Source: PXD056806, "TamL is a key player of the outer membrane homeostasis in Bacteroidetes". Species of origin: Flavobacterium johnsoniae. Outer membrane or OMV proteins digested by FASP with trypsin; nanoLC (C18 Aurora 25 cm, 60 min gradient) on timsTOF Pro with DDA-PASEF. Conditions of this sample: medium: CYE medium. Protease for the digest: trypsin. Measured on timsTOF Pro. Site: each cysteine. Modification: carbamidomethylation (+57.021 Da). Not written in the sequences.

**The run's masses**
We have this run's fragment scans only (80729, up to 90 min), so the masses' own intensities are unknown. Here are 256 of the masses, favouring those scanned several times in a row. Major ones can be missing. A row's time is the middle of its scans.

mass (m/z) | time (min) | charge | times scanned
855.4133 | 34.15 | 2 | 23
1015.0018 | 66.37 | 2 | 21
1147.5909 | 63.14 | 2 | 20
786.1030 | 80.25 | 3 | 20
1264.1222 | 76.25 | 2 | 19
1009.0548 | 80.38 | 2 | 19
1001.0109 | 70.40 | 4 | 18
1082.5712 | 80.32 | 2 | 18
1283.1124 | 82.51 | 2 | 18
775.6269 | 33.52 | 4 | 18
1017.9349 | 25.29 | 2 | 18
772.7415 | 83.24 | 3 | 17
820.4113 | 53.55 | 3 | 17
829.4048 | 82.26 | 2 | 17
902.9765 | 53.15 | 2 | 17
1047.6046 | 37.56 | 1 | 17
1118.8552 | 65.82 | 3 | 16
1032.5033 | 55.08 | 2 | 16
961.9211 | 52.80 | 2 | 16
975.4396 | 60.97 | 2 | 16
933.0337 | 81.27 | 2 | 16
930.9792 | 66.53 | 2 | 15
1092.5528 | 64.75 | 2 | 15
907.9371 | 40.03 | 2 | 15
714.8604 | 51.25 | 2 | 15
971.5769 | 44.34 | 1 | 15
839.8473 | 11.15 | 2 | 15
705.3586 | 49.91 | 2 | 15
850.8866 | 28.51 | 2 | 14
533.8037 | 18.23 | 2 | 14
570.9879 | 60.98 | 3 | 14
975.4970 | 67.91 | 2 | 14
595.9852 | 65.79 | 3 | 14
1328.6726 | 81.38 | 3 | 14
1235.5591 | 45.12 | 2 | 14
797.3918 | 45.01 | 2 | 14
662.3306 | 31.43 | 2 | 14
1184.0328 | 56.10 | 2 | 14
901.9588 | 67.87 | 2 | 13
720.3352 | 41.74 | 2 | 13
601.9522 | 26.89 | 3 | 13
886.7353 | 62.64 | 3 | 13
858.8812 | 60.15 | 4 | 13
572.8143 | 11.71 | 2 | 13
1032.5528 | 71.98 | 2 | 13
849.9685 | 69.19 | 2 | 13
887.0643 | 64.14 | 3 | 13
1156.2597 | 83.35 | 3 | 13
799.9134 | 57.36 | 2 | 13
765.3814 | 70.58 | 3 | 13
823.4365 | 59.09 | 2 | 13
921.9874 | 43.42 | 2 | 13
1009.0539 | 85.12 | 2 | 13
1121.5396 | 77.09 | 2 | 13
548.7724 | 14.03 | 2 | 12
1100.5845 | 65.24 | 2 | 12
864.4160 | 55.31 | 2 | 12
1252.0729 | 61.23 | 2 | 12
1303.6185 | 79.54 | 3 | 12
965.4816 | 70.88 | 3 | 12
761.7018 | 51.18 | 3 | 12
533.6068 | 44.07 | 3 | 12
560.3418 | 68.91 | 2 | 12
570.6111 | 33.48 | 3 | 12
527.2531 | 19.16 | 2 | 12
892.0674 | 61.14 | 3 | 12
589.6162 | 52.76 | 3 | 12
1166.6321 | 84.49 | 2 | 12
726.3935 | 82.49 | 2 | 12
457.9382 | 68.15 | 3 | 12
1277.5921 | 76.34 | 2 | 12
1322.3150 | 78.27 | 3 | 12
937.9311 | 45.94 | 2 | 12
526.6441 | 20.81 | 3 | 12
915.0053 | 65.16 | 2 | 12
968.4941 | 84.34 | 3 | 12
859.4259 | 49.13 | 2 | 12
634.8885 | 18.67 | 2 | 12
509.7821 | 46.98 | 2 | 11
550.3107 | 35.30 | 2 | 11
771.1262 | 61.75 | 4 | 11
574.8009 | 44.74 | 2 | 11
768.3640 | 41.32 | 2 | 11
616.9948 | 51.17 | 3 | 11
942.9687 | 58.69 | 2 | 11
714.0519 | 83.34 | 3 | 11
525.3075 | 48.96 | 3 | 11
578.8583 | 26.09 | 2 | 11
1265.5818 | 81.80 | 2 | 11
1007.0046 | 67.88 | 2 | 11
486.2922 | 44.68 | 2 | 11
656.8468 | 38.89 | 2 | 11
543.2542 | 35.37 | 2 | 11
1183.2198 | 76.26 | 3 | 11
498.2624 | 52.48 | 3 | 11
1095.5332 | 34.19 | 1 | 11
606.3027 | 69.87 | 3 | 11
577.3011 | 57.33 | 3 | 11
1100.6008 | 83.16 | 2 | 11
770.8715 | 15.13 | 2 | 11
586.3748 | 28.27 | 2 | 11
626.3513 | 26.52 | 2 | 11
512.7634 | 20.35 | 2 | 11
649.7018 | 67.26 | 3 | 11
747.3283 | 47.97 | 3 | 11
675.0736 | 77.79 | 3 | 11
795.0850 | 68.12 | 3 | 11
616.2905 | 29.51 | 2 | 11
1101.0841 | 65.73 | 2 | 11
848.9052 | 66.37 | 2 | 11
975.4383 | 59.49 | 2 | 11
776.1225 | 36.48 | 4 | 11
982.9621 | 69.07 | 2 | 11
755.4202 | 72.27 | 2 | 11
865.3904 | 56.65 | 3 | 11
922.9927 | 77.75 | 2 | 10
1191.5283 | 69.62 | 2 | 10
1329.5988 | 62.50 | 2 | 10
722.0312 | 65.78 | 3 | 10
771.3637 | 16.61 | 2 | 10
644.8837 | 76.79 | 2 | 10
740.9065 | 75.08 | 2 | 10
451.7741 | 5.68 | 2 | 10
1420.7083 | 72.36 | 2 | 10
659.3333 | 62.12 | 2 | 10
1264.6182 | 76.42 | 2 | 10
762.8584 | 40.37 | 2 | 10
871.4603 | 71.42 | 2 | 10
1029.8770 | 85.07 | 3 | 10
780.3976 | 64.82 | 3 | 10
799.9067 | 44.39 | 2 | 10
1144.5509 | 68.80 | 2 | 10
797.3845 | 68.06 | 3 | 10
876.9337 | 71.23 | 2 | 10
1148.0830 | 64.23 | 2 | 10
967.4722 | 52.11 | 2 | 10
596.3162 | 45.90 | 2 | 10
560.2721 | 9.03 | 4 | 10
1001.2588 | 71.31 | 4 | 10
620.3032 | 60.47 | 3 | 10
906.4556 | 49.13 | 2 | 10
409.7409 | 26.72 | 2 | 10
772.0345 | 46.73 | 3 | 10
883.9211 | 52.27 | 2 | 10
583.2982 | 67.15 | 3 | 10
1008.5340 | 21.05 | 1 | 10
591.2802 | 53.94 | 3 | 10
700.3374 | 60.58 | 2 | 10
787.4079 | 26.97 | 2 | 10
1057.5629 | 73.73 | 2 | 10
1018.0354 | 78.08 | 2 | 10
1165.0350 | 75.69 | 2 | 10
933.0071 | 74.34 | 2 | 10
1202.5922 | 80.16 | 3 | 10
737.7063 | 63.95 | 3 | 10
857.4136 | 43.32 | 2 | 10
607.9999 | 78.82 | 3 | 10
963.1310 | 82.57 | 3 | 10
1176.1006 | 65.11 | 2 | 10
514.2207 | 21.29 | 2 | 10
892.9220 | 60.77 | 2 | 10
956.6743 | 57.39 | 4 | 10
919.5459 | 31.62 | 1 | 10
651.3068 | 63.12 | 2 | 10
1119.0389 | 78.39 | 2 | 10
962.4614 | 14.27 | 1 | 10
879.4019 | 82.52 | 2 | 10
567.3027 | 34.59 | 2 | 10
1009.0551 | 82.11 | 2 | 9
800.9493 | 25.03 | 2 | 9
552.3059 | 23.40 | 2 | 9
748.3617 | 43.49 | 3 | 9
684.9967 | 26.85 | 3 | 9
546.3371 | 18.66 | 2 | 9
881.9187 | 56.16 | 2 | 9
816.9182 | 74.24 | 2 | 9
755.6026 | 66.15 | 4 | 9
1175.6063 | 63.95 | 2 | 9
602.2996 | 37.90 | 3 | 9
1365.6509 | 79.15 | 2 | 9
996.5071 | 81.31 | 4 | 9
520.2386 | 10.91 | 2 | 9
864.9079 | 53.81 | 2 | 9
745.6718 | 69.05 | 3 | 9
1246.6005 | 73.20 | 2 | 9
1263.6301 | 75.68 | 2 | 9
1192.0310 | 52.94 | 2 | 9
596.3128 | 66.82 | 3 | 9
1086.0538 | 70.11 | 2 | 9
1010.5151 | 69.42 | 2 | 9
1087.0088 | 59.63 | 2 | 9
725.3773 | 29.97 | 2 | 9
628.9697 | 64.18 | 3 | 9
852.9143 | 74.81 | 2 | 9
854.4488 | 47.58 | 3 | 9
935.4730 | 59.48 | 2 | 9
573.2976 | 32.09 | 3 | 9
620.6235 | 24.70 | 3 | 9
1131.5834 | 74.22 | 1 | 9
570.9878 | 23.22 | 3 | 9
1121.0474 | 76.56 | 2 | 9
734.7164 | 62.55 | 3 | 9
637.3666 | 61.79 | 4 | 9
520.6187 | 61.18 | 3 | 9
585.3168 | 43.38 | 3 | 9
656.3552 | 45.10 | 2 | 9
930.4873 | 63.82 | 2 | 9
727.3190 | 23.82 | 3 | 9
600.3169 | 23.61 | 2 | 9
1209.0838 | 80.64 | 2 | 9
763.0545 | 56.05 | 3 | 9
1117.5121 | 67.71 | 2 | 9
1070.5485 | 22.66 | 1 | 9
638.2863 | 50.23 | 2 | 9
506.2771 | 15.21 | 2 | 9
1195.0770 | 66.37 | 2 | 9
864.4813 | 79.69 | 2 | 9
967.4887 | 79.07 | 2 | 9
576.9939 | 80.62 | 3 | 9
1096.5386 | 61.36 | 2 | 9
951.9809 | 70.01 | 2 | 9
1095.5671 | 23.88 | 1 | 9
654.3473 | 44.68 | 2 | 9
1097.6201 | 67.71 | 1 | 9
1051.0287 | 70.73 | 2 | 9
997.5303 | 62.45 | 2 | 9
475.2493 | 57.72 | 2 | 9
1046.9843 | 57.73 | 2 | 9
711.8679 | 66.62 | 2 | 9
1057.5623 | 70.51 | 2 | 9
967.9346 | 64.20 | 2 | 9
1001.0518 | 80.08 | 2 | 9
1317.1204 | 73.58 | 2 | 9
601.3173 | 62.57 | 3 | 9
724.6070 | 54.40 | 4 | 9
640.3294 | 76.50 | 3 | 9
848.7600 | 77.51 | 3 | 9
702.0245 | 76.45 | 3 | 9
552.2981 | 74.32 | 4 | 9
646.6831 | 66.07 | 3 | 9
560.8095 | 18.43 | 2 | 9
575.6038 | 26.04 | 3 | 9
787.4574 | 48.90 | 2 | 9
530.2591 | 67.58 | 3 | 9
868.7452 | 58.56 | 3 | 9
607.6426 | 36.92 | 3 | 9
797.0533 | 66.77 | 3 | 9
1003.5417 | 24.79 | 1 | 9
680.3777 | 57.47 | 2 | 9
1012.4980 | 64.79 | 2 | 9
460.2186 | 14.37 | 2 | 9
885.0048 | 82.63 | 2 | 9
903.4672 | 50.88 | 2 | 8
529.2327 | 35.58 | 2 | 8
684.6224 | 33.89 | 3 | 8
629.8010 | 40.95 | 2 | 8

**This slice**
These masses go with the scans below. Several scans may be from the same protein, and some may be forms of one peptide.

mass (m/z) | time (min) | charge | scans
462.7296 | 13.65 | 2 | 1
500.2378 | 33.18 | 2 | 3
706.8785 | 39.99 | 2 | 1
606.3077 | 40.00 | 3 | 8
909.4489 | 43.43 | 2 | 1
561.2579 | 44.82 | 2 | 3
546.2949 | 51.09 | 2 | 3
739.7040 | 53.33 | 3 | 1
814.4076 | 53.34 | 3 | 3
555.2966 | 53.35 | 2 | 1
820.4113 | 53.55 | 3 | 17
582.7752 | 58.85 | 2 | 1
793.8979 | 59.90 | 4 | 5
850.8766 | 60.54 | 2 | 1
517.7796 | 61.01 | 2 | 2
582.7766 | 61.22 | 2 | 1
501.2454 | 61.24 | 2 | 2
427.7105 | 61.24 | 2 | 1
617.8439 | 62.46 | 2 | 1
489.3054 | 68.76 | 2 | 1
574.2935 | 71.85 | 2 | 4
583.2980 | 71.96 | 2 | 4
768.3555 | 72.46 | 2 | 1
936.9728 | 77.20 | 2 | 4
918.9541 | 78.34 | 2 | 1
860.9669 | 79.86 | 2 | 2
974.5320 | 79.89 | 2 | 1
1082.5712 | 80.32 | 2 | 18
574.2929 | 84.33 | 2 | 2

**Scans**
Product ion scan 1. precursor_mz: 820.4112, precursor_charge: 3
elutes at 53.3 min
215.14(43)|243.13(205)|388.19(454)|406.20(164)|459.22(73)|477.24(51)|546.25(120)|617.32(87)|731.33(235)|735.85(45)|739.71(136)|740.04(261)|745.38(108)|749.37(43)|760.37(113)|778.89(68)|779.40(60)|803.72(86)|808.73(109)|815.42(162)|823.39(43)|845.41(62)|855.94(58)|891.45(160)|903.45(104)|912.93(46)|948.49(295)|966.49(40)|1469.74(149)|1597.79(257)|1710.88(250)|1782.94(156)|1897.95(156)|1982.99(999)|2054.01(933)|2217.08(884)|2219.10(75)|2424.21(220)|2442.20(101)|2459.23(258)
Possible identities:
* ELYASNALQTTHNLSAQGNLGEK [high]
Ions assigned: y6 at 617.32 | y7 at 745.38 | y9 at 903.45 | y14 at 1469.74 | y15 at 1597.79 | y16 at 1710.88 | y16^2 at 855.94 | y17^2 at 891.45 | y18^2 at 948.49 | y19 at 1982.99 | y20 at 2054.01 | y21 at 2217.08 | y21^3 at 739.71 | b2 at 243.13 | b3 at 406.20 | b4 at 477.24 | b14^2 at 778.89 | b3-18 at 388.19 | b4-18 at 459.22 | b5-18 at 546.25 | b7-18 at 731.33 | b8-17 at 845.41 | b17-18^2 at 912.93 | a2 at 215.14 | y21^3 M+1 at 740.04

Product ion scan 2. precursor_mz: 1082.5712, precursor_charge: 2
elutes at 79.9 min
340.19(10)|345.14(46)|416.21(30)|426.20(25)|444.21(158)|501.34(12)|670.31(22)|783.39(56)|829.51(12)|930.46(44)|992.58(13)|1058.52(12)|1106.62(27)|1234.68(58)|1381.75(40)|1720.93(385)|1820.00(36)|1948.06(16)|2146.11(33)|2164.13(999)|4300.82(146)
Possible identities:
* TDGAVPEIFGANYNTLLAGIK [high]
Ions assigned: y5 at 501.34 | y8 at 829.51 | y9 at 992.58 | y10 at 1106.62 | y12 at 1234.68 | y13 at 1381.75 | y16 at 1720.93 | y17 at 1820.00 | y19 at 1948.06 | b4 at 345.14 | b5 at 444.21 | b7 at 670.31 | b8 at 783.39 | b9 at 930.46 | b11 at 1058.52 | b5-18 at 426.20 | a5 at 416.21 | p at 2164.13 | internal-PEI at 340.19

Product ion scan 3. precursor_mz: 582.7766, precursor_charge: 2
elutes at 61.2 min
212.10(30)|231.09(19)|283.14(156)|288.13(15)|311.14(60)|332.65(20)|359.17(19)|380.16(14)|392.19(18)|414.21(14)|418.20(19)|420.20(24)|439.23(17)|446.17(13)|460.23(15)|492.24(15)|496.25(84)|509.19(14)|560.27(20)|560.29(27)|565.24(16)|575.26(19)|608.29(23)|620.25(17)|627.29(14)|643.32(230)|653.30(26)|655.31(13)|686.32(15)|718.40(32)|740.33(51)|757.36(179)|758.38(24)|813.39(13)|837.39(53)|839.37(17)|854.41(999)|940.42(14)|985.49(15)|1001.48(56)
Possible identities:
* YFPNFGTYR [high]
Ions assigned: y3 at 439.23 | y4 at 496.25 | y5 at 643.32 | y6 at 757.36 | y7 at 854.41 | y8 at 1001.48 | b2 at 311.14 | y6-17 at 740.33 | y7-17 at 837.39 | y8-18^2 at 492.24 | a2 at 283.14 | internal-PN at 212.10 | internal-FPN at 359.17

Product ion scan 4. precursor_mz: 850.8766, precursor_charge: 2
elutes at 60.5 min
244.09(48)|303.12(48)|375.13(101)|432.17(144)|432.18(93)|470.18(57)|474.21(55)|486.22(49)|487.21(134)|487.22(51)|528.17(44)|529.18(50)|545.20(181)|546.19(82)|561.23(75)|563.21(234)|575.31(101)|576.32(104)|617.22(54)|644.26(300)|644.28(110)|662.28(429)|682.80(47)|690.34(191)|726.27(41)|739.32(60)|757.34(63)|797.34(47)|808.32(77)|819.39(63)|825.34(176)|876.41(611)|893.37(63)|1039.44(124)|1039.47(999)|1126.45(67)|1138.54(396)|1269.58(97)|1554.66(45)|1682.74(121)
Possible identities:
* TSNEMVYGEDWEIK [high]
Ions assigned: y4 at 575.31 | y5 at 690.34 | y6 at 819.39 | y7 at 876.41 | y8 at 1039.47 | y9 at 1138.54 | y10 at 1269.58 | b3 at 303.12 | b4 at 432.17 | b5 at 563.21 | b6 at 662.28 | b7 at 825.34 | b10 at 1126.45 | b13 at 1554.66 | b5-18 at 545.20 | b5-17 at 546.19 | b6-18 at 644.28 | b7-17 at 808.32 | internal-NEM at 375.13

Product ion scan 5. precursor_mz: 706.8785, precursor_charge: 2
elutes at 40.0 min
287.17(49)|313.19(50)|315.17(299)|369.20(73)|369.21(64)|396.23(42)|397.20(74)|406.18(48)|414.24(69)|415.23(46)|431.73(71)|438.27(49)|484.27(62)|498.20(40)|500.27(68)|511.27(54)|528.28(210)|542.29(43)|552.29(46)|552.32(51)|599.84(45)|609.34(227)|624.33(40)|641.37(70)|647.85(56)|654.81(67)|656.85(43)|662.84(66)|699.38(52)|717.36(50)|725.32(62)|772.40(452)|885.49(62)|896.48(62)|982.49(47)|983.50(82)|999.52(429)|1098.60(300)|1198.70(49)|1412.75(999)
Possible identities:
* TNVVNIYGNYKK [high]
Ions assigned: y3 at 438.27 | y4 at 552.32 | y5 at 609.34 | y6 at 772.40 | y7 at 885.49 | y8 at 999.52 | y8^2 at 500.27 | y9 at 1098.60 | b3 at 315.17 | b4 at 414.24 | b5 at 528.28 | b6 at 641.37 | y8-17 at 982.49 | y11-17^2 at 647.85 | b4-18 at 396.23 | b4-17 at 397.20 | b6-17 at 624.33 | a3 at 287.17 | p at 1412.75

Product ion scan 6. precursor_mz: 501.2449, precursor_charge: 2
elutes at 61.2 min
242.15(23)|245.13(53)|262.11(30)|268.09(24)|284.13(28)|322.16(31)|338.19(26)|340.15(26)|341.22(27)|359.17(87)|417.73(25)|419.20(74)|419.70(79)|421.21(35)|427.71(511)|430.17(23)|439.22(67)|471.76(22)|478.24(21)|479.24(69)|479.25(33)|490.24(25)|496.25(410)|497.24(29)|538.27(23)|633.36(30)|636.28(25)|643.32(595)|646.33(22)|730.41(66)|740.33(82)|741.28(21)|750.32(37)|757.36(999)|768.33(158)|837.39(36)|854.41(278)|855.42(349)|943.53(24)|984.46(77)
Against scan 3, the neutral mass is about 163.06 Da lighter. Recurring here: scan 3's y3, y4, y5, y6 and y7.
Possible identities:
* FPNFGTYR [high]
Ions assigned: y3 at 439.22 | y4 at 496.25 | y5 at 643.32 | y5^2 at 322.16 | y6 at 757.36 | y7 at 854.41 | y7^2 at 427.71 | b2 at 245.13 | b3 at 359.17 | y4-18 at 478.24 | y6-17 at 740.33 | y7-17 at 837.39 | y7-17^2 at 419.20 | y7-17^2 M+1 at 419.70

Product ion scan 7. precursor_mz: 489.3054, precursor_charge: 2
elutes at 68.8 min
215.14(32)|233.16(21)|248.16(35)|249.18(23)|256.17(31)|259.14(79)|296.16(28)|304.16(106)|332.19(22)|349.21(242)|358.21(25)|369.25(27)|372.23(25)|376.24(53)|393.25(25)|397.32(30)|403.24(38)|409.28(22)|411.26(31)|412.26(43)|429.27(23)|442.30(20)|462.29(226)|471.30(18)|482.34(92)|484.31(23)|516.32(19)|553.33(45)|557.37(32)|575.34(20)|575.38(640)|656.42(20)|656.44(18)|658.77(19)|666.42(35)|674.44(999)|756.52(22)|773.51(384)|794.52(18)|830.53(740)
Possible identities:
* FGVVLITTK [high]
Ions assigned: y2 at 248.16 | y3 at 349.21 | y4 at 462.29 | y5 at 575.38 | y6 at 674.44 | y7 at 773.51 | y8 at 830.53 | b3 at 304.16 | b4 at 403.24 | b5 at 516.32 | y5-18 at 557.37 | y6-18 at 656.44 | internal-IT at 215.14 | internal-GVV at 256.17

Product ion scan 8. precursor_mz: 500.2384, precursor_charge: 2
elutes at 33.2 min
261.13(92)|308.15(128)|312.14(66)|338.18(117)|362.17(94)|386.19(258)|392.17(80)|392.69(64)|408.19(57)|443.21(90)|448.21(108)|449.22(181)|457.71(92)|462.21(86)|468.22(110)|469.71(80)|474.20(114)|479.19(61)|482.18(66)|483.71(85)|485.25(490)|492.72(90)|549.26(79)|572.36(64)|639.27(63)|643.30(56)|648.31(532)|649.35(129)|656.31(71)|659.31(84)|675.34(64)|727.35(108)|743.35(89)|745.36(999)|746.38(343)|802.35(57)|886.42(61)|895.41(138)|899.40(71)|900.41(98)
Possible identities:
* NGT(-h2o)PYFYR [fairly high]
Ions assigned: y2 at 338.18 | y3 at 485.25 | y4 at 648.31 | y5 at 745.36 | y7^2 at 443.21 | y3-17 at 468.22 | internal-PYF at 408.19 | internal-YFY at 474.20

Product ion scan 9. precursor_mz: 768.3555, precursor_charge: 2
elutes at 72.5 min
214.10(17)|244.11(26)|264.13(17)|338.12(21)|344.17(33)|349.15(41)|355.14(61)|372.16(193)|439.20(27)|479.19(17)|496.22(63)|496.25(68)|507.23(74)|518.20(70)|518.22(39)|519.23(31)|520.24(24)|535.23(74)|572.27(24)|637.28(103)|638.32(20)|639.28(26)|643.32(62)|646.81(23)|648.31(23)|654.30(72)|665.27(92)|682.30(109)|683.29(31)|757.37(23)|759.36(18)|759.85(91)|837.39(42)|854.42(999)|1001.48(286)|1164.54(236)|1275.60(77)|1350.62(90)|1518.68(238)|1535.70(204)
Compared with scan 3, this peptide measures about 371.16 Da heavier. Recurring here: that scan's y4, y5, y6, y7 and y8. Shifted by that mass: scan 3's b2 to 682.30 (b5 here).
Possible identities:
* WGQYFPNFGTYR [high]
Ions assigned: y4 at 496.25 | y5 at 643.32 | y6 at 757.37 | y7 at 854.42 | y8 at 1001.48 | y9 at 1164.54 | y10^2 at 646.81 | b2 at 244.11 | b3 at 372.16 | b4 at 535.23 | b5 at 682.30 | y7-17 at 837.39 | y10-17 at 1275.60 | b3-17 at 355.14 | b4-17 at 518.20 | b5-17 at 665.27 | a3 at 344.17 | a4 at 507.23 | a5 at 654.30 | p-18^2 at 759.36 | p-17^2 at 759.85 | p at 1535.70 | internal-GQY at 349.15 | internal-QYF at 439.20 | internal-GQYF at 496.22

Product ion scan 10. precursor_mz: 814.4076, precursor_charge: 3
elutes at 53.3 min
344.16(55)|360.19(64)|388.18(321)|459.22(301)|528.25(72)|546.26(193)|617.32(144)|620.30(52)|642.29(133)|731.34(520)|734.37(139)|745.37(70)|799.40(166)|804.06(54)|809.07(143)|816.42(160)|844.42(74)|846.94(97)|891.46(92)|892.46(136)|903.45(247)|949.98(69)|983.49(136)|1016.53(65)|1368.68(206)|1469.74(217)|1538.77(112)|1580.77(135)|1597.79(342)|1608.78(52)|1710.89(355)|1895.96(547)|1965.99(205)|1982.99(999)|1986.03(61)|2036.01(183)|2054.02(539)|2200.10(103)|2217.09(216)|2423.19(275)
Relative to scan 1, this peptide measures about 18.01 Da lighter. The peaks in common include that scan's y9, y14, y15, y16, y17^2, y19, y20 and y21. Moved by the same mass: scan 1's b3 to 388.18, b4 to 459.22.
Possible identities:
* (pyro)-ELYASNALQTTHNLSAQGNLGEK [medium]
Ions assigned: y6 at 617.32 | y7 at 745.37 | y8 at 816.42 | y9 at 903.45 | y10 at 1016.53 | y13 at 1368.68 | y14 at 1469.74 | y15 at 1597.79 | y15^2 at 799.40 | y16 at 1710.89 | y17^2 at 891.46 | y18 at 1895.96 | y19 at 1982.99 | y20 at 2054.02 | y21 at 2217.09 | b3 at 388.18 | b4 at 459.22 | b5 at 546.26 | b7 at 731.34 | b8 at 844.42 | b14 at 1538.77 | y15-17 at 1580.77 | y16-18^2 at 846.94 | y19-17^2 at 983.49 | y20-18 at 2036.01 | b5-18 at 528.25 | b6-18 at 642.29 | b15-17 at 1608.78 | a3 at 360.19 | internal-ASNA at 344.16

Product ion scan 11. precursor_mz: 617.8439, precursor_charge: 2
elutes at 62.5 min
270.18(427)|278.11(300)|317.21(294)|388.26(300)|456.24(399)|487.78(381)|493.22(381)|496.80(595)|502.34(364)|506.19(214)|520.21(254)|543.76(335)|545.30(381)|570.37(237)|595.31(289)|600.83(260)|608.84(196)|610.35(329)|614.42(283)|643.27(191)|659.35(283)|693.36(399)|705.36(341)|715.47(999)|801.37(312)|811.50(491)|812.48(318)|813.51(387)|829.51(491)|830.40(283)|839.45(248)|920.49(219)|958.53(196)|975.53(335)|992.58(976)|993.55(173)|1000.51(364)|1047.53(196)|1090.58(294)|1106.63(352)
Relative to scan 2, the neutral mass is about 929.45 Da lighter. Shared peaks include that scan's y8, y9 and y10.
Possible identities:
* GANYNTLLAGIK [high]
Ions assigned: y3 at 317.21 | y4 at 388.26 | y6 at 614.42 | y7 at 715.47 | y8 at 829.51 | y9 at 992.58 | y9^2 at 496.80 | y10 at 1106.63 | b5 at 520.21 | y8-18 at 811.50 | y8-17 at 812.48 | y9-17 at 975.53 | y9-18^2 at 487.78 | y10-17^2 at 545.30 | b8-17 at 830.40 | p-18^2 at 608.84 | internal-NY at 278.11

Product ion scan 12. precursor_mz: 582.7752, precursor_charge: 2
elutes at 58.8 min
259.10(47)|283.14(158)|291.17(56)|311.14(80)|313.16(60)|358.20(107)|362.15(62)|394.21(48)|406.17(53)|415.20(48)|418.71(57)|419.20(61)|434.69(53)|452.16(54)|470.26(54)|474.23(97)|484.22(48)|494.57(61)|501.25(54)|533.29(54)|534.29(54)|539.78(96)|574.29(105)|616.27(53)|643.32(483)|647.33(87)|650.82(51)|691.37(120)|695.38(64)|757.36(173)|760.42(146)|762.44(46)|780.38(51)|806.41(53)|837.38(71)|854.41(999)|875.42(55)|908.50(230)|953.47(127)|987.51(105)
Same precursor as scan 3, but 2 min earlier. The peaks in common include scan 3's b2, y5, y6 and y7.
Possible identities:
* YFPNFGTYR [high]
Ions assigned: y5 at 643.32 | y6 at 757.36 | y7 at 854.41 | y8^2 at 501.25 | b2 at 311.14 | y5-18^2 at 313.16 | y7-18^2 at 418.71 | y7-17^2 at 419.20 | a2 at 283.14

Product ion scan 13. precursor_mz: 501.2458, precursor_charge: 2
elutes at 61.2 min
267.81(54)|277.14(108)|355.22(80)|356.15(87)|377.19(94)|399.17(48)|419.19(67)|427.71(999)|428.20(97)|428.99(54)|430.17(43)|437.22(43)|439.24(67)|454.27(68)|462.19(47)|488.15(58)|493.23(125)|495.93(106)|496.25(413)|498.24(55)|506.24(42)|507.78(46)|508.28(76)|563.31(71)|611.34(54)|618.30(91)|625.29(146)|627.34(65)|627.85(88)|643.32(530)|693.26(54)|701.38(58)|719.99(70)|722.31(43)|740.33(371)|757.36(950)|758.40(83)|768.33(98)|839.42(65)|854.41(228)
The same precursor as scan 6 and at about the same time. Recurring here: scan 6's y4, y5, y6, y7 and y7^2.
Possible identities:
* FPNFGTYR [high]
Ions assigned: y4 at 496.25 | y5 at 643.32 | y6 at 757.36 | y7 at 854.41 | y7^2 at 427.71 | b4 at 506.24 | y6-17 at 740.33

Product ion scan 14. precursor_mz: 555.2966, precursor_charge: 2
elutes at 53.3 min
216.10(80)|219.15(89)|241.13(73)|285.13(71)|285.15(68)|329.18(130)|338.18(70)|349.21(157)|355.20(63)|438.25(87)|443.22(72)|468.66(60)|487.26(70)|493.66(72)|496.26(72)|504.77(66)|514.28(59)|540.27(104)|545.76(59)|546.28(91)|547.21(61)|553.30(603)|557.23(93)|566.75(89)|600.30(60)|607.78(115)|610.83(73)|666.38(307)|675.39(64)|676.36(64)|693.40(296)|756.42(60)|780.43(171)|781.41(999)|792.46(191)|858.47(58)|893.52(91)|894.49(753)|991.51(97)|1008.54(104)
Possible identities:
* TNIN(deam)LGFTTK [high]
Ions assigned: y3 at 349.21 | y5 at 553.30 | y6 at 666.38 | y7 at 781.41 | y8 at 894.49 | y9 at 1008.54 | y9^2 at 504.77 | b2 at 216.10 | b3 at 329.18 | y9-17 at 991.51 | y9-17^2 at 496.26 | b5-17 at 540.27 | p-18^2 at 546.28

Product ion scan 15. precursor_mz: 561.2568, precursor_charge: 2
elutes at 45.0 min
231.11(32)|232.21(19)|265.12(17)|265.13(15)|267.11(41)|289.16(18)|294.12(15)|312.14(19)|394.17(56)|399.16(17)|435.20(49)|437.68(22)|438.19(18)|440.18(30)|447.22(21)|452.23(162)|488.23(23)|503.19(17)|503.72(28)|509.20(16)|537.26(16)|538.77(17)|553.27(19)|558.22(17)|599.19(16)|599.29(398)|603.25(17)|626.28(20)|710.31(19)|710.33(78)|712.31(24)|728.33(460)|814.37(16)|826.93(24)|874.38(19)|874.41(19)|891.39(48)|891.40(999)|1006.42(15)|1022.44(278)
Possible identities:
* VMYEFYNR [high]
Ions assigned: y2 at 289.16 | y3 at 452.23 | y4 at 599.29 | y5 at 728.33 | y6 at 891.40 | y7 at 1022.44 | b2 at 231.11 | b3 at 394.17 | y3-17 at 435.20 | y5-18 at 710.33 | y6-17 at 874.38 | y6-17^2 at 437.68 | internal-YEF at 440.18

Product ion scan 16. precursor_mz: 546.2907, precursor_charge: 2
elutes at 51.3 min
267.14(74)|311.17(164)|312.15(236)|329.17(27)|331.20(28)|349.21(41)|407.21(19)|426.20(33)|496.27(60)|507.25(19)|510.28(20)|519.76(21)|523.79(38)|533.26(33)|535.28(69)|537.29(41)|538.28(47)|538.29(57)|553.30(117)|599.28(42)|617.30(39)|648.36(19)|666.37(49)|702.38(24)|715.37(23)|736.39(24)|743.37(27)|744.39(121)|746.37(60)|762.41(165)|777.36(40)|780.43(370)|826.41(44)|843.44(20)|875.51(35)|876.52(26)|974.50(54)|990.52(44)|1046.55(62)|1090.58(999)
Against scan 14, the neutral mass is about 18.01 Da lighter. Shared peaks include that scan's y3, y5 and y6. Moved by the same mass: that scan's y9 to 990.52.
Possible identities:
* TN(-nh3)INLGFTTK [medium]
Ions assigned: y3 at 349.21 | y4 at 496.27 | y5 at 553.30 | y6 at 666.37 | y7 at 780.43 | y9 at 990.52 | b3 at 312.15 | b4 at 426.20 | b7 at 743.37 | y3-18 at 331.20 | y5-18 at 535.28 | y6-18 at 648.36 | y7-18 at 762.41 | y8-18 at 875.51 | b8-18 at 826.41 | a7 at 715.37 | p-18^2 at 537.29

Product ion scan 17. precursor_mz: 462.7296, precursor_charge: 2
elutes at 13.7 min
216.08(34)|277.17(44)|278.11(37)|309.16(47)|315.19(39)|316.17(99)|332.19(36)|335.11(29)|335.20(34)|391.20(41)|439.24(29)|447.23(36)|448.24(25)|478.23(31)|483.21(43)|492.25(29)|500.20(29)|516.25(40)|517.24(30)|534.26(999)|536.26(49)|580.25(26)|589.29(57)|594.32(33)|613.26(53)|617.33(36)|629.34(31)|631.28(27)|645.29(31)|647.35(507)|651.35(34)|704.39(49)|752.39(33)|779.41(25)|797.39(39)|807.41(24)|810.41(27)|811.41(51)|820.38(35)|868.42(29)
Possible identities:
* GGYISNASR [high]
Ions assigned: y4 at 447.23 | y5 at 534.26 | y6 at 647.35 | y7 at 810.41 | b3 at 278.11 | b4 at 391.20 | b5 at 478.23 | y5-18 at 516.25 | y5-17 at 517.24 | y6-18 at 629.34 | b7-18 at 645.29

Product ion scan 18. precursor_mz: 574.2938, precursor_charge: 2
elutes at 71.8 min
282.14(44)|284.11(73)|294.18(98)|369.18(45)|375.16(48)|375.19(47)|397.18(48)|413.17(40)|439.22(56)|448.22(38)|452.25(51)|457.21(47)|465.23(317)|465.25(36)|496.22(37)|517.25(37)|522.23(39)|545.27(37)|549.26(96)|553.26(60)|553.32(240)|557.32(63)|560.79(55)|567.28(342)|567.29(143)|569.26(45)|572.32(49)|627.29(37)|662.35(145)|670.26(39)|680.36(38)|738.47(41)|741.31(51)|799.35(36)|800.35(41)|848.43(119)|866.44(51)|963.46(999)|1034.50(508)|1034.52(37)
Possible identities:
* LAD(-h2o)WLTGDFK [fairly high]
Ions assigned: y2 at 294.18 | y5 at 567.28 | y6 at 680.36 | y7 at 866.44 | y8 at 963.46 | y9 at 1034.50 | b3 at 282.14 | y4-18 at 448.22 | y5-18 at 549.26 | y6-18 at 662.35 | y7-18 at 848.43 | internal-D(-h2o)WL at 397.18

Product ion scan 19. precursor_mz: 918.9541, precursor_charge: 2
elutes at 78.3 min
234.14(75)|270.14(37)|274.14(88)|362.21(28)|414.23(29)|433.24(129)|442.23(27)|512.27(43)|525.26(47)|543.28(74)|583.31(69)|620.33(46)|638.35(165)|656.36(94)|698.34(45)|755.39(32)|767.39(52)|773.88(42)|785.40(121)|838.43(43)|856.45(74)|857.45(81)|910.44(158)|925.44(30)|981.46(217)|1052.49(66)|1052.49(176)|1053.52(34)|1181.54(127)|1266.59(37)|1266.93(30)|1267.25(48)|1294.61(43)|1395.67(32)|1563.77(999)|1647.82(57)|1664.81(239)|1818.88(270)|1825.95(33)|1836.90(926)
Possible identities:
* TATPATLEAGNDYVAQSK [high]
Ions assigned: y2 at 234.14 | y3 at 362.21 | y4 at 433.24 | y9 at 981.46 | y10 at 1052.49 | y11 at 1181.54 | y12 at 1294.61 | y13 at 1395.67 | y13^2 at 698.34 | y15 at 1563.77 | y16 at 1664.81 | b3 at 274.14 | b5 at 442.23 | b6 at 543.28 | b7 at 656.36 | b8 at 785.40 | b9 at 856.45 | y15-17^2 at 773.88 | y16-17 at 1647.82 | b6-18 at 525.26 | b7-18 at 638.35 | b8-18 at 767.39 | b9-18 at 838.43 | a5 at 414.23 | p-17^2 at 910.44 | p at 1836.90 | internal-PATLE at 512.27 | internal-PATLEA at 583.31 | b9 M+1 at 857.45

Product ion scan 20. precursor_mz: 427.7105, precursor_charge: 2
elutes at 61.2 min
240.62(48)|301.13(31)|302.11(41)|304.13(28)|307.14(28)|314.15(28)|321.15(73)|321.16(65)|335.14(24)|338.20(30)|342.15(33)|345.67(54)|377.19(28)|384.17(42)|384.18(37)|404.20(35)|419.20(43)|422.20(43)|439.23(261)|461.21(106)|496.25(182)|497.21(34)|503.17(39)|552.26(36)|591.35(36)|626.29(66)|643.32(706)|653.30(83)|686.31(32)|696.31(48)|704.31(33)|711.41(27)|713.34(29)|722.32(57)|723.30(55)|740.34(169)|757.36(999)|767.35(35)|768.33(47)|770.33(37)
Compared with scan 6, this peptide measures about 147.07 Da lighter. The peaks in common include that scan's y3, y4, y5 and y6.
Possible identities:
* PNFGTYR [high]
Ions assigned: y3 at 439.23 | y4 at 496.25 | y5 at 643.32 | y6 at 757.36 | y2-17 at 321.16 | y3-17 at 422.20 | y5-17 at 626.29 | y6-17 at 740.34 | b3-17 at 342.15 | p-17^2 at 419.20

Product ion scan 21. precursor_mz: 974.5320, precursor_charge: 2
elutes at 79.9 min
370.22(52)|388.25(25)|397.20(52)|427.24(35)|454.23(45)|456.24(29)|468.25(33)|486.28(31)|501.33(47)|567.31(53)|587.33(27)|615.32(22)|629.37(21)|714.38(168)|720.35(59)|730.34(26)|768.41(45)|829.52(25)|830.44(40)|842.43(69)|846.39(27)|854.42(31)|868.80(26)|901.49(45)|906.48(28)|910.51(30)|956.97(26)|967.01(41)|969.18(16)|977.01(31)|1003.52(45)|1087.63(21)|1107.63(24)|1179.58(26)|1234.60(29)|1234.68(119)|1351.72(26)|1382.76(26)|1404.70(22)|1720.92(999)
Relative to scan 2, the neutral mass is about 216.08 Da lighter. The peaks in common include scan 2's y5, y8, y12 and y16. Shifted by that mass: that scan's b7 to 454.23 (b5 here), b8 to 567.31 (b6 here), b9 to 714.38 (b7 here), b11 to 842.43 (b9 here).
Possible identities:
* GAVPEIFGANYNTLLAGIK [high]
Ions assigned: y4 at 388.25 | y5 at 501.33 | y8 at 829.52 | y12 at 1234.68 | y16 at 1720.92 | y17^2 at 910.51 | b5 at 454.23 | b6 at 567.31 | b7 at 714.38 | b9 at 842.43 | y17-18^2 at 901.49 | internal-AVPE at 397.20

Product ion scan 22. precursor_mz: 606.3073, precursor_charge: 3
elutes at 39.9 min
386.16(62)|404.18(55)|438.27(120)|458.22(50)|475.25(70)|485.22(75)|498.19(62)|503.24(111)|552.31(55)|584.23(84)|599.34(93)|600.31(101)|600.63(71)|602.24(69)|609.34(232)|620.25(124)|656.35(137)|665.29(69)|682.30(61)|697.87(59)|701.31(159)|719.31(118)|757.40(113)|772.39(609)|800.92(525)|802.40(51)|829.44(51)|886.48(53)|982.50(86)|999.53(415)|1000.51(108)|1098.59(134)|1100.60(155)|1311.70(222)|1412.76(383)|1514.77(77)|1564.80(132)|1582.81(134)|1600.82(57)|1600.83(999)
Compared with scan 5, the neutral mass is about 404.16 Da heavier. Shared peaks include that scan's y3, y4, y5, y6, y8 and y9. Shifted by that mass: that scan's b3 to 719.31 (b7 here).
Possible identities:
* SESTTNVVNIYGNYKK [high]
Ions assigned: y3 at 438.27 | y4 at 552.31 | y5 at 609.34 | y6 at 772.39 | y8 at 999.53 | y9 at 1098.59 | y10^2 at 599.34 | y11 at 1311.70 | y11^2 at 656.35 | y12 at 1412.76 | y13^2 at 757.40 | y14 at 1600.83 | y14^2 at 800.92 | b6 at 620.25 | b7 at 719.31 | y8-17 at 982.50 | y12-18^2 at 697.87 | y14-18 at 1582.81 | b6-18 at 602.24 | b7-18 at 701.31 | p-18^3 at 600.31 | p-17^3 at 600.63 | internal-STTN at 404.18

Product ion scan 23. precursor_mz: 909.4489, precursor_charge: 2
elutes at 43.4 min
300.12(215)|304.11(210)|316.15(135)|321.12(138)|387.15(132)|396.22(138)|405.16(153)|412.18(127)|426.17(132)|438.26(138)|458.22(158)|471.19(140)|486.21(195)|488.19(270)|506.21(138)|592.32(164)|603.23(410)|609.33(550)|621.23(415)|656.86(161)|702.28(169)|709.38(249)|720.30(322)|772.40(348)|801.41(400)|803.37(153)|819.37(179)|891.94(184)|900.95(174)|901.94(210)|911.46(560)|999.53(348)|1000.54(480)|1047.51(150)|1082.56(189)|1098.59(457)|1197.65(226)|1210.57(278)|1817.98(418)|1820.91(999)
Relative to scan 22, this peptide measures about 0.98 Da heavier. Recurring here: that scan's y5, y6, y8 and y9. Shifted by that mass, divided by the ion's charge: scan 22's b6 to 621.23, b7 to 720.30, y11^2 to 656.86, y14^2 to 801.41.
Possible identities:
* SESTTN(deam)VVNIYGNYKK [high]
Ions assigned: y5 at 609.33 | y6 at 772.40 | y8 at 999.53 | y9 at 1098.59 | y10 at 1197.65 | y11^2 at 656.86 | y14^2 at 801.41 | b3 at 304.11 | b4 at 405.16 | b5 at 506.21 | b6 at 621.23 | b7 at 720.30 | b8 at 819.37 | y5-17 at 592.32 | b4-18 at 387.15 | b5-18 at 488.19 | b6-18 at 603.23 | b7-18 at 702.28 | p-17^2 at 900.95 | internal-TN(deam)V at 316.15

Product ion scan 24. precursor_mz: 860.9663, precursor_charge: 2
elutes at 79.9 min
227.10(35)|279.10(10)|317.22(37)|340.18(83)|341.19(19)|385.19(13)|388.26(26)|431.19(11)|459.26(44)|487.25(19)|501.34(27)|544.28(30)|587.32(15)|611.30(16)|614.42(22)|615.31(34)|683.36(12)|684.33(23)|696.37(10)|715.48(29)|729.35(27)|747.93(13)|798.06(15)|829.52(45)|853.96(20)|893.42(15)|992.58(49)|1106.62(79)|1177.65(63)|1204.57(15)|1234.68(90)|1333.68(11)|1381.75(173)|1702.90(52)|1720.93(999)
Against scan 21, this peptide measures about 227.13 Da lighter. The peaks in common include that scan's y4, y5, y8 and y12. Moved by the same mass: that scan's b5 to 227.10 (b2 here), b6 to 340.18 (b3 here), b7 to 487.25 (b4 here), b9 to 615.31 (b6 here).
Possible identities:
* PEIFGANYNTLLAGIK [high]
Ions assigned: y3 at 317.22 | y4 at 388.26 | y5 at 501.34 | y6 at 614.42 | y7 at 715.48 | y8 at 829.52 | y9 at 992.58 | y10 at 1106.62 | y11 at 1177.65 | y12 at 1234.68 | y13 at 1381.75 | y14^2 at 747.93 | b2 at 227.10 | b3 at 340.18 | b4 at 487.25 | b5 at 544.28 | b6 at 615.31 | b7 at 729.35 | b12 at 1333.68 | a4 at 459.26 | a6 at 587.32 | p at 1720.93

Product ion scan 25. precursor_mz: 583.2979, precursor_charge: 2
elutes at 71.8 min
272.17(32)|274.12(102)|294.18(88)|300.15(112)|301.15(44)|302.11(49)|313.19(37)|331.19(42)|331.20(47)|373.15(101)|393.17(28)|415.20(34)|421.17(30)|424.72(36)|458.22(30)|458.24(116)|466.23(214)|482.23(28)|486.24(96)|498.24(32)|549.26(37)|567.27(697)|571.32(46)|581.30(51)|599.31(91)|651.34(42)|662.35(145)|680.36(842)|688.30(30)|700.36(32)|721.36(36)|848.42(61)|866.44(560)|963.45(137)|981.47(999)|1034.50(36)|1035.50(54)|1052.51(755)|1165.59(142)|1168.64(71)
Against scan 18, the neutral mass is about 18.01 Da heavier. The peaks in common include scan 18's y2, y5, y6 and y7. Moved by the same mass: scan 18's b3 to 300.15, y8 to 981.47, y9 to 1052.51.
Possible identities:
* LADWLTGDFK [high]
Ions assigned: y2 at 294.18 | y4 at 466.23 | y5 at 567.27 | y6 at 680.36 | y7 at 866.44 | y8 at 981.47 | y9 at 1052.51 | b3 at 300.15 | b4 at 486.24 | b5 at 599.31 | b6 at 700.36 | y5-18 at 549.26 | y6-18 at 662.35 | y7-18 at 848.42 | y7-18^2 at 424.72 | y8-18 at 963.45 | y8-18^2 at 482.23 | y9-18 at 1034.50 | y9-17 at 1035.50 | b5-18 at 581.30 | a4 at 458.24 | a5 at 571.32 | p at 1165.59 | internal-DW-28 at 274.12 | internal-DW at 302.11 | internal-ADW at 373.15 | internal-DWL at 415.20 | internal-TGDF at 421.17

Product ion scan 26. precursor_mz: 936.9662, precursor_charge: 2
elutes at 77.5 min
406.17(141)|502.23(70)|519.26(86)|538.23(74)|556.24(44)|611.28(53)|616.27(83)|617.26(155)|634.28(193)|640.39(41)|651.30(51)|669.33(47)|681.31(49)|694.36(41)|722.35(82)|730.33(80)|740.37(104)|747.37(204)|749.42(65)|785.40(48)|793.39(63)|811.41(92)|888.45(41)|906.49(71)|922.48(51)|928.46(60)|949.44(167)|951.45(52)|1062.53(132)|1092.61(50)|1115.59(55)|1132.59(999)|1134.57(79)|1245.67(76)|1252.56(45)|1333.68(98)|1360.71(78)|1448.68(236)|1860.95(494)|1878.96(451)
Possible identities:
* SSFFASIALTN(deam)QEGMLR [low]
* SSFFASIALTNQ(deam)EGMLR [low]
These differ only in where the modification sits.
Ions assigned, assuming the first: y8 at 949.44 | y9 at 1062.53 | y12 at 1333.68 | b7 at 740.37 | b8 at 811.41 | y13-17^2 at 694.36 | b7-18 at 722.35 | b8-18 at 793.39 | p-17^2 at 928.46

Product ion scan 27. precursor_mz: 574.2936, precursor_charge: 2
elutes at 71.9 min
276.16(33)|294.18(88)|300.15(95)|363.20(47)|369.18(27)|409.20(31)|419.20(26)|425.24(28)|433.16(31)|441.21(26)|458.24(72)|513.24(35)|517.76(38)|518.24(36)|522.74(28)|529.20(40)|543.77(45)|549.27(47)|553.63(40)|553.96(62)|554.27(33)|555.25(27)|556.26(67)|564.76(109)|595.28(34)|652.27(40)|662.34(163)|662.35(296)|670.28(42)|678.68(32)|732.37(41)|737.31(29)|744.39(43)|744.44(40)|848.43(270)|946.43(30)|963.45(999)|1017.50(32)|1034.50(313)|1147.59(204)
Same precursor as scan 18 and at about the same time. A modification may sit on another residue here, which would move the fragments between the two sites. The peaks in common include that scan's y2, y8 and y9.
Possible identities:
* LADWLT(-h2o)GDFK [medium]
* LADWLTGD(-h2o)FK [very low]
These differ only in where the modification sits.
Ions assigned, assuming the first: y2 at 294.18 | y3 at 409.20 | y5 at 549.27 | y6 at 662.35 | y7 at 848.43 | y8 at 963.45 | y9 at 1034.50 | b3 at 300.15 | y8-17 at 946.43 | internal-LT(-h2o)GD at 369.18

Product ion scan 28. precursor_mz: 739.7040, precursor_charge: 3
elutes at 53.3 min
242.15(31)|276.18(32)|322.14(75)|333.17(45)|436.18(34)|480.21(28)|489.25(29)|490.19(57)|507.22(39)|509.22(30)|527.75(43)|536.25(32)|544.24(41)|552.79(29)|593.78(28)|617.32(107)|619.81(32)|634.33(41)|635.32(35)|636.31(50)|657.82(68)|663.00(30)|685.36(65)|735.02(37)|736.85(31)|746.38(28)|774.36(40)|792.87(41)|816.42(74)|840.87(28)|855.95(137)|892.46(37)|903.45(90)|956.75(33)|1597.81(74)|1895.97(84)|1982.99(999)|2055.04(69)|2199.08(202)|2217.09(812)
Compared with scan 1, the neutral mass is about 242.12 Da lighter. Shared peaks include scan 1's y6, y9, y15, y16^2 and y19. Moved by the same mass, divided by the ion's charge: that scan's b14^2 to 657.82 (b12^2 here).
Possible identities:
* YASNALQTTHNLSAQGNLGEK [high]
Ions assigned: y3 at 333.17 | y6 at 617.32 | y8 at 816.42 | y9 at 903.45 | y12^2 at 634.33 | y15 at 1597.81 | y16^2 at 855.95 | y18 at 1895.97 | y19 at 1982.99 | b3 at 322.14 | b4 at 436.18 | b5 at 507.22 | b12^2 at 657.82 | b14^2 at 736.85 | b5-17 at 490.19 | p at 2217.09 | internal-LQ at 242.15

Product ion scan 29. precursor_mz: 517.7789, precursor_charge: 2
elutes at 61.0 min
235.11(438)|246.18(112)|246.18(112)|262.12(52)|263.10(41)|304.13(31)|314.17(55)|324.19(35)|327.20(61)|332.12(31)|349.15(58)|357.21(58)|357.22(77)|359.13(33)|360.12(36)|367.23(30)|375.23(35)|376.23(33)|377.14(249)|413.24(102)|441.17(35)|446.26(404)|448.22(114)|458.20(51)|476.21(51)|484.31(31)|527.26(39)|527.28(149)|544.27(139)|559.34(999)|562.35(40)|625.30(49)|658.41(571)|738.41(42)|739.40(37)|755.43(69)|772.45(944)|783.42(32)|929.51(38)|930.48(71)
Possible identities:
* DFNVIAEVK [high]
Ions assigned: y2 at 246.18 | y4 at 446.26 | y5 at 559.34 | y6 at 658.41 | y7 at 772.45 | b2 at 263.10 | b3 at 377.14 | b4 at 476.21 | y3-18 at 357.22 | y7-17 at 755.43 | b3-18 at 359.13 | b3-17 at 360.12 | b4-18 at 458.20 | a2 at 235.11 | a3 at 349.15 | a4 at 448.22 | internal-FN at 262.12 | internal-IAE at 314.17 | internal-NVI at 327.20 | internal-VIAE at 413.24

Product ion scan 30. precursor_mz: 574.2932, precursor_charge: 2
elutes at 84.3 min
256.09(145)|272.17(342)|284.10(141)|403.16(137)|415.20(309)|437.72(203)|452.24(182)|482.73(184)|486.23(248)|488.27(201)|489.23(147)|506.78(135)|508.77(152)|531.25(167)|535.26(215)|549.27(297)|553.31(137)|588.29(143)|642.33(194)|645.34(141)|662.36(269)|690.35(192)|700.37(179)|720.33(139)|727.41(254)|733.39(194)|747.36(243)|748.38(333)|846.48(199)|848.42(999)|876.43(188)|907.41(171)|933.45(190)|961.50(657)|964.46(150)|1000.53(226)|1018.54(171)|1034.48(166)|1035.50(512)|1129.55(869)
Compared with scan 25, the neutral mass is about 18.01 Da lighter. The peaks in common include scan 25's b4. Shifted by that mass: scan 25's y5 to 549.27, y6 to 662.36, y7 to 848.42, y9 to 1034.48.
Possible identities:
* LADWLT(-h2o)GDFK [low]
* LADWLTGD(-h2o)FK [very low]
These differ only in where the modification sits.
Ions assigned, assuming the first: y5 at 549.27 | y6 at 662.36 | y7 at 848.42 | y9 at 1034.48 | b4 at 486.23 | y5-18 at 531.25

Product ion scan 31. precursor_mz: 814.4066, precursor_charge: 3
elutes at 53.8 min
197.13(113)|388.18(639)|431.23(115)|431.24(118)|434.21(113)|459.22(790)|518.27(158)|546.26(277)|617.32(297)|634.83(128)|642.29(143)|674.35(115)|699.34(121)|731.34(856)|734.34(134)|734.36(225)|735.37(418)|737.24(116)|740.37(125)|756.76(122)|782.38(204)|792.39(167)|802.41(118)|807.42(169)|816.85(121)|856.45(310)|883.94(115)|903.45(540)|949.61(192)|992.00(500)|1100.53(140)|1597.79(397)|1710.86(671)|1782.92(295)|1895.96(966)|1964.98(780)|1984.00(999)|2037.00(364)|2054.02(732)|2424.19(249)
Possible identities:
* (pyro)-ELYASNALQTTHNLSAQGNLGEK [low]
Ions assigned: y6 at 617.32 | y9 at 903.45 | y14^2 at 735.37 | y15 at 1597.79 | y16 at 1710.86 | y18 at 1895.96 | y19^2 at 992.00 | y20 at 2054.02 | b3 at 388.18 | b4 at 459.22 | b5 at 546.26 | b7 at 731.34 | y19-18 at 1964.98 | y20-17 at 2037.00 | y21-17^2 at 1100.53 | b6-18 at 642.29 | a2 at 197.13 | a4 at 431.23

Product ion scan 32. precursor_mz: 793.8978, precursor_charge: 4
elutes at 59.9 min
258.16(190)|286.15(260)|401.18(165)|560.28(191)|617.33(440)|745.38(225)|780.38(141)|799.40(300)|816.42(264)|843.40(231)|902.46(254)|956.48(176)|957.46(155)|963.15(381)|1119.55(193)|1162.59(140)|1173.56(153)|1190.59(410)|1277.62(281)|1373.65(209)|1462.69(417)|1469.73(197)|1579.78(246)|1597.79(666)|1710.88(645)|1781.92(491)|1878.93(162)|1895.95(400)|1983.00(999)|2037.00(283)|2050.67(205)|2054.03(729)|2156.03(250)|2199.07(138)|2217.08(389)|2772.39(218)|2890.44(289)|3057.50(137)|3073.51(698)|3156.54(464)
Against scan 1, this peptide measures about 713.35 Da heavier. Recurring here: that scan's y6, y7, y14, y15, y16, y19, y20 and y21. Moved by the same mass: scan 1's b2 to 956.48 (b8 here), b3 to 1119.55 (b9 here), b4 to 1190.59 (b10 here).
Possible identities:
* VWDANKELYASNALQTTHNLSAQGNLGEK [high]
Ions assigned: y6 at 617.33 | y7 at 745.38 | y8 at 816.42 | y14 at 1469.73 | y15 at 1597.79 | y15^2 at 799.40 | y16 at 1710.88 | y17 at 1781.92 | y18 at 1895.95 | y19 at 1983.00 | y20 at 2054.03 | y21 at 2217.08 | y26 at 2772.39 | y27^3 at 963.15 | y28 at 3073.51 | b2 at 286.15 | b3 at 401.18 | b7 at 843.40 | b8 at 956.48 | b9 at 1119.55 | b9^2 at 560.28 | b10 at 1190.59 | b11 at 1277.62 | b13 at 1462.69 | y15-18 at 1579.78 | y18-17 at 1878.93 | y20-17 at 2037.00 | y21-18 at 2199.07 | b10-17 at 1173.56 | b12-18 at 1373.65 | a2 at 258.16 | a10 at 1162.59

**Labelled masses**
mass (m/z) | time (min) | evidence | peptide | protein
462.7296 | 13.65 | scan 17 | GGYISNASR | SusC-like TonB-dependent receptor (A5FAF5)
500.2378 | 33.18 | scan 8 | NGT(-h2o)PYFYR | SusC-like TonB-dependent receptor (A5FAF5)
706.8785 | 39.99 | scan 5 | TNVVNIYGNYKK | SusC-like TonB-dependent receptor (A5FAF5)
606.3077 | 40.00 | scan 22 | SESTTNVVNIYGNYKK | SusC-like TonB-dependent receptor (A5FAF5)
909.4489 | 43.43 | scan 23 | SESTTN(deam)VVNIYGNYKK | SusC-like TonB-dependent receptor (A5FAF5)
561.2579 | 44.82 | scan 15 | VMYEFYNR | SusC-like TonB-dependent receptor (A5FAF5)
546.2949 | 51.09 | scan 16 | TN(-nh3)INLGFTTK (uncertain) | SusC-like TonB-dependent receptor (A5FAF5), if the peptide is right
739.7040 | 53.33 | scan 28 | YASNALQTTHNLSAQGNLGEK | SusC-like TonB-dependent receptor (A5FAF5)
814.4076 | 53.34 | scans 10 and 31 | (pyro)-ELYASNALQTTHNLSAQGNLGEK (uncertain) | SusC-like TonB-dependent receptor (A5FAF5), if the peptide is right
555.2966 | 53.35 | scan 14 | TNIN(deam)LGFTTK | SusC-like TonB-dependent receptor (A5FAF5)
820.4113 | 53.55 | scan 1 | ELYASNALQTTHNLSAQGNLGEK | SusC-like TonB-dependent receptor (A5FAF5)
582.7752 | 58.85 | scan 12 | YFPNFGTYR | SusC-like TonB-dependent receptor (A5FAF5)
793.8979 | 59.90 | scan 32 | VWDANKELYASNALQTTHNLSAQGNLGEK | SusC-like TonB-dependent receptor (A5FAF5)
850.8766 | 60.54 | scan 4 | TSNEMVYGEDWEIK | SusC-like TonB-dependent receptor (A5FAF5)
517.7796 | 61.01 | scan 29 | DFNVIAEVK | SusC-like TonB-dependent receptor (A5FAF5)
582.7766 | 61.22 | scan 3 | YFPNFGTYR | SusC-like TonB-dependent receptor (A5FAF5)
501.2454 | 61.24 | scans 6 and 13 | FPNFGTYR | SusC-like TonB-dependent receptor (A5FAF5)
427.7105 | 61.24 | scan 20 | PNFGTYR | SusC-like TonB-dependent receptor (A5FAF5)
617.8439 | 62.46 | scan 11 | GANYNTLLAGIK | SusC-like TonB-dependent receptor (A5FAF5)
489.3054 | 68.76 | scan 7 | FGVVLITTK | SusC-like TonB-dependent receptor (A5FAF5)
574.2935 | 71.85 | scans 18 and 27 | LAD(-h2o)WLTGDFK | SusC-like TonB-dependent receptor (A5FAF5)
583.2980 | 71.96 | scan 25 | LADWLTGDFK | SusC-like TonB-dependent receptor (A5FAF5)
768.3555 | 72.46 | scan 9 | WGQYFPNFGTYR | SusC-like TonB-dependent receptor (A5FAF5)
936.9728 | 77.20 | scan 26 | SSFFASIALTN(deam)QEGMLR (only a guess) | SusC-like TonB-dependent receptor (A5FAF5), if the peptide is right
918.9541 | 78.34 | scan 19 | TATPATLEAGNDYVAQSK | SusC-like TonB-dependent receptor (A5FAF5)
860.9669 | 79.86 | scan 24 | PEIFGANYNTLLAGIK | SusC-like TonB-dependent receptor (A5FAF5)
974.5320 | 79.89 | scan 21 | GAVPEIFGANYNTLLAGIK | SusC-like TonB-dependent receptor (A5FAF5)
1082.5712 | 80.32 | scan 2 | TDGAVPEIFGANYNTLLAGIK | SusC-like TonB-dependent receptor (A5FAF5)
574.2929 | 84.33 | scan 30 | LADWLT(-h2o)GDFK (site uncertain) | SusC-like TonB-dependent receptor (A5FAF5)

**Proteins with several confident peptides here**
- Scans 1, 2, 3, 4, 5, 6, 7, 8, 9, 11, 12, 13, 14, 15, 17, 18, 19, 20, 21, 22, 23, 24, 25, 27, 28, 29, 30 and 32: 22 peptides of SusC-like TonB-dependent receptor (Fjoh_4814, A5FAF5). These scans cover residues 217-225, 270-290, 301-351, 377-396, 431-442, 450-458, 479-495 and 520-553 of its 1095 residues. Scans 10, 16, 26 and 31 may belong here too.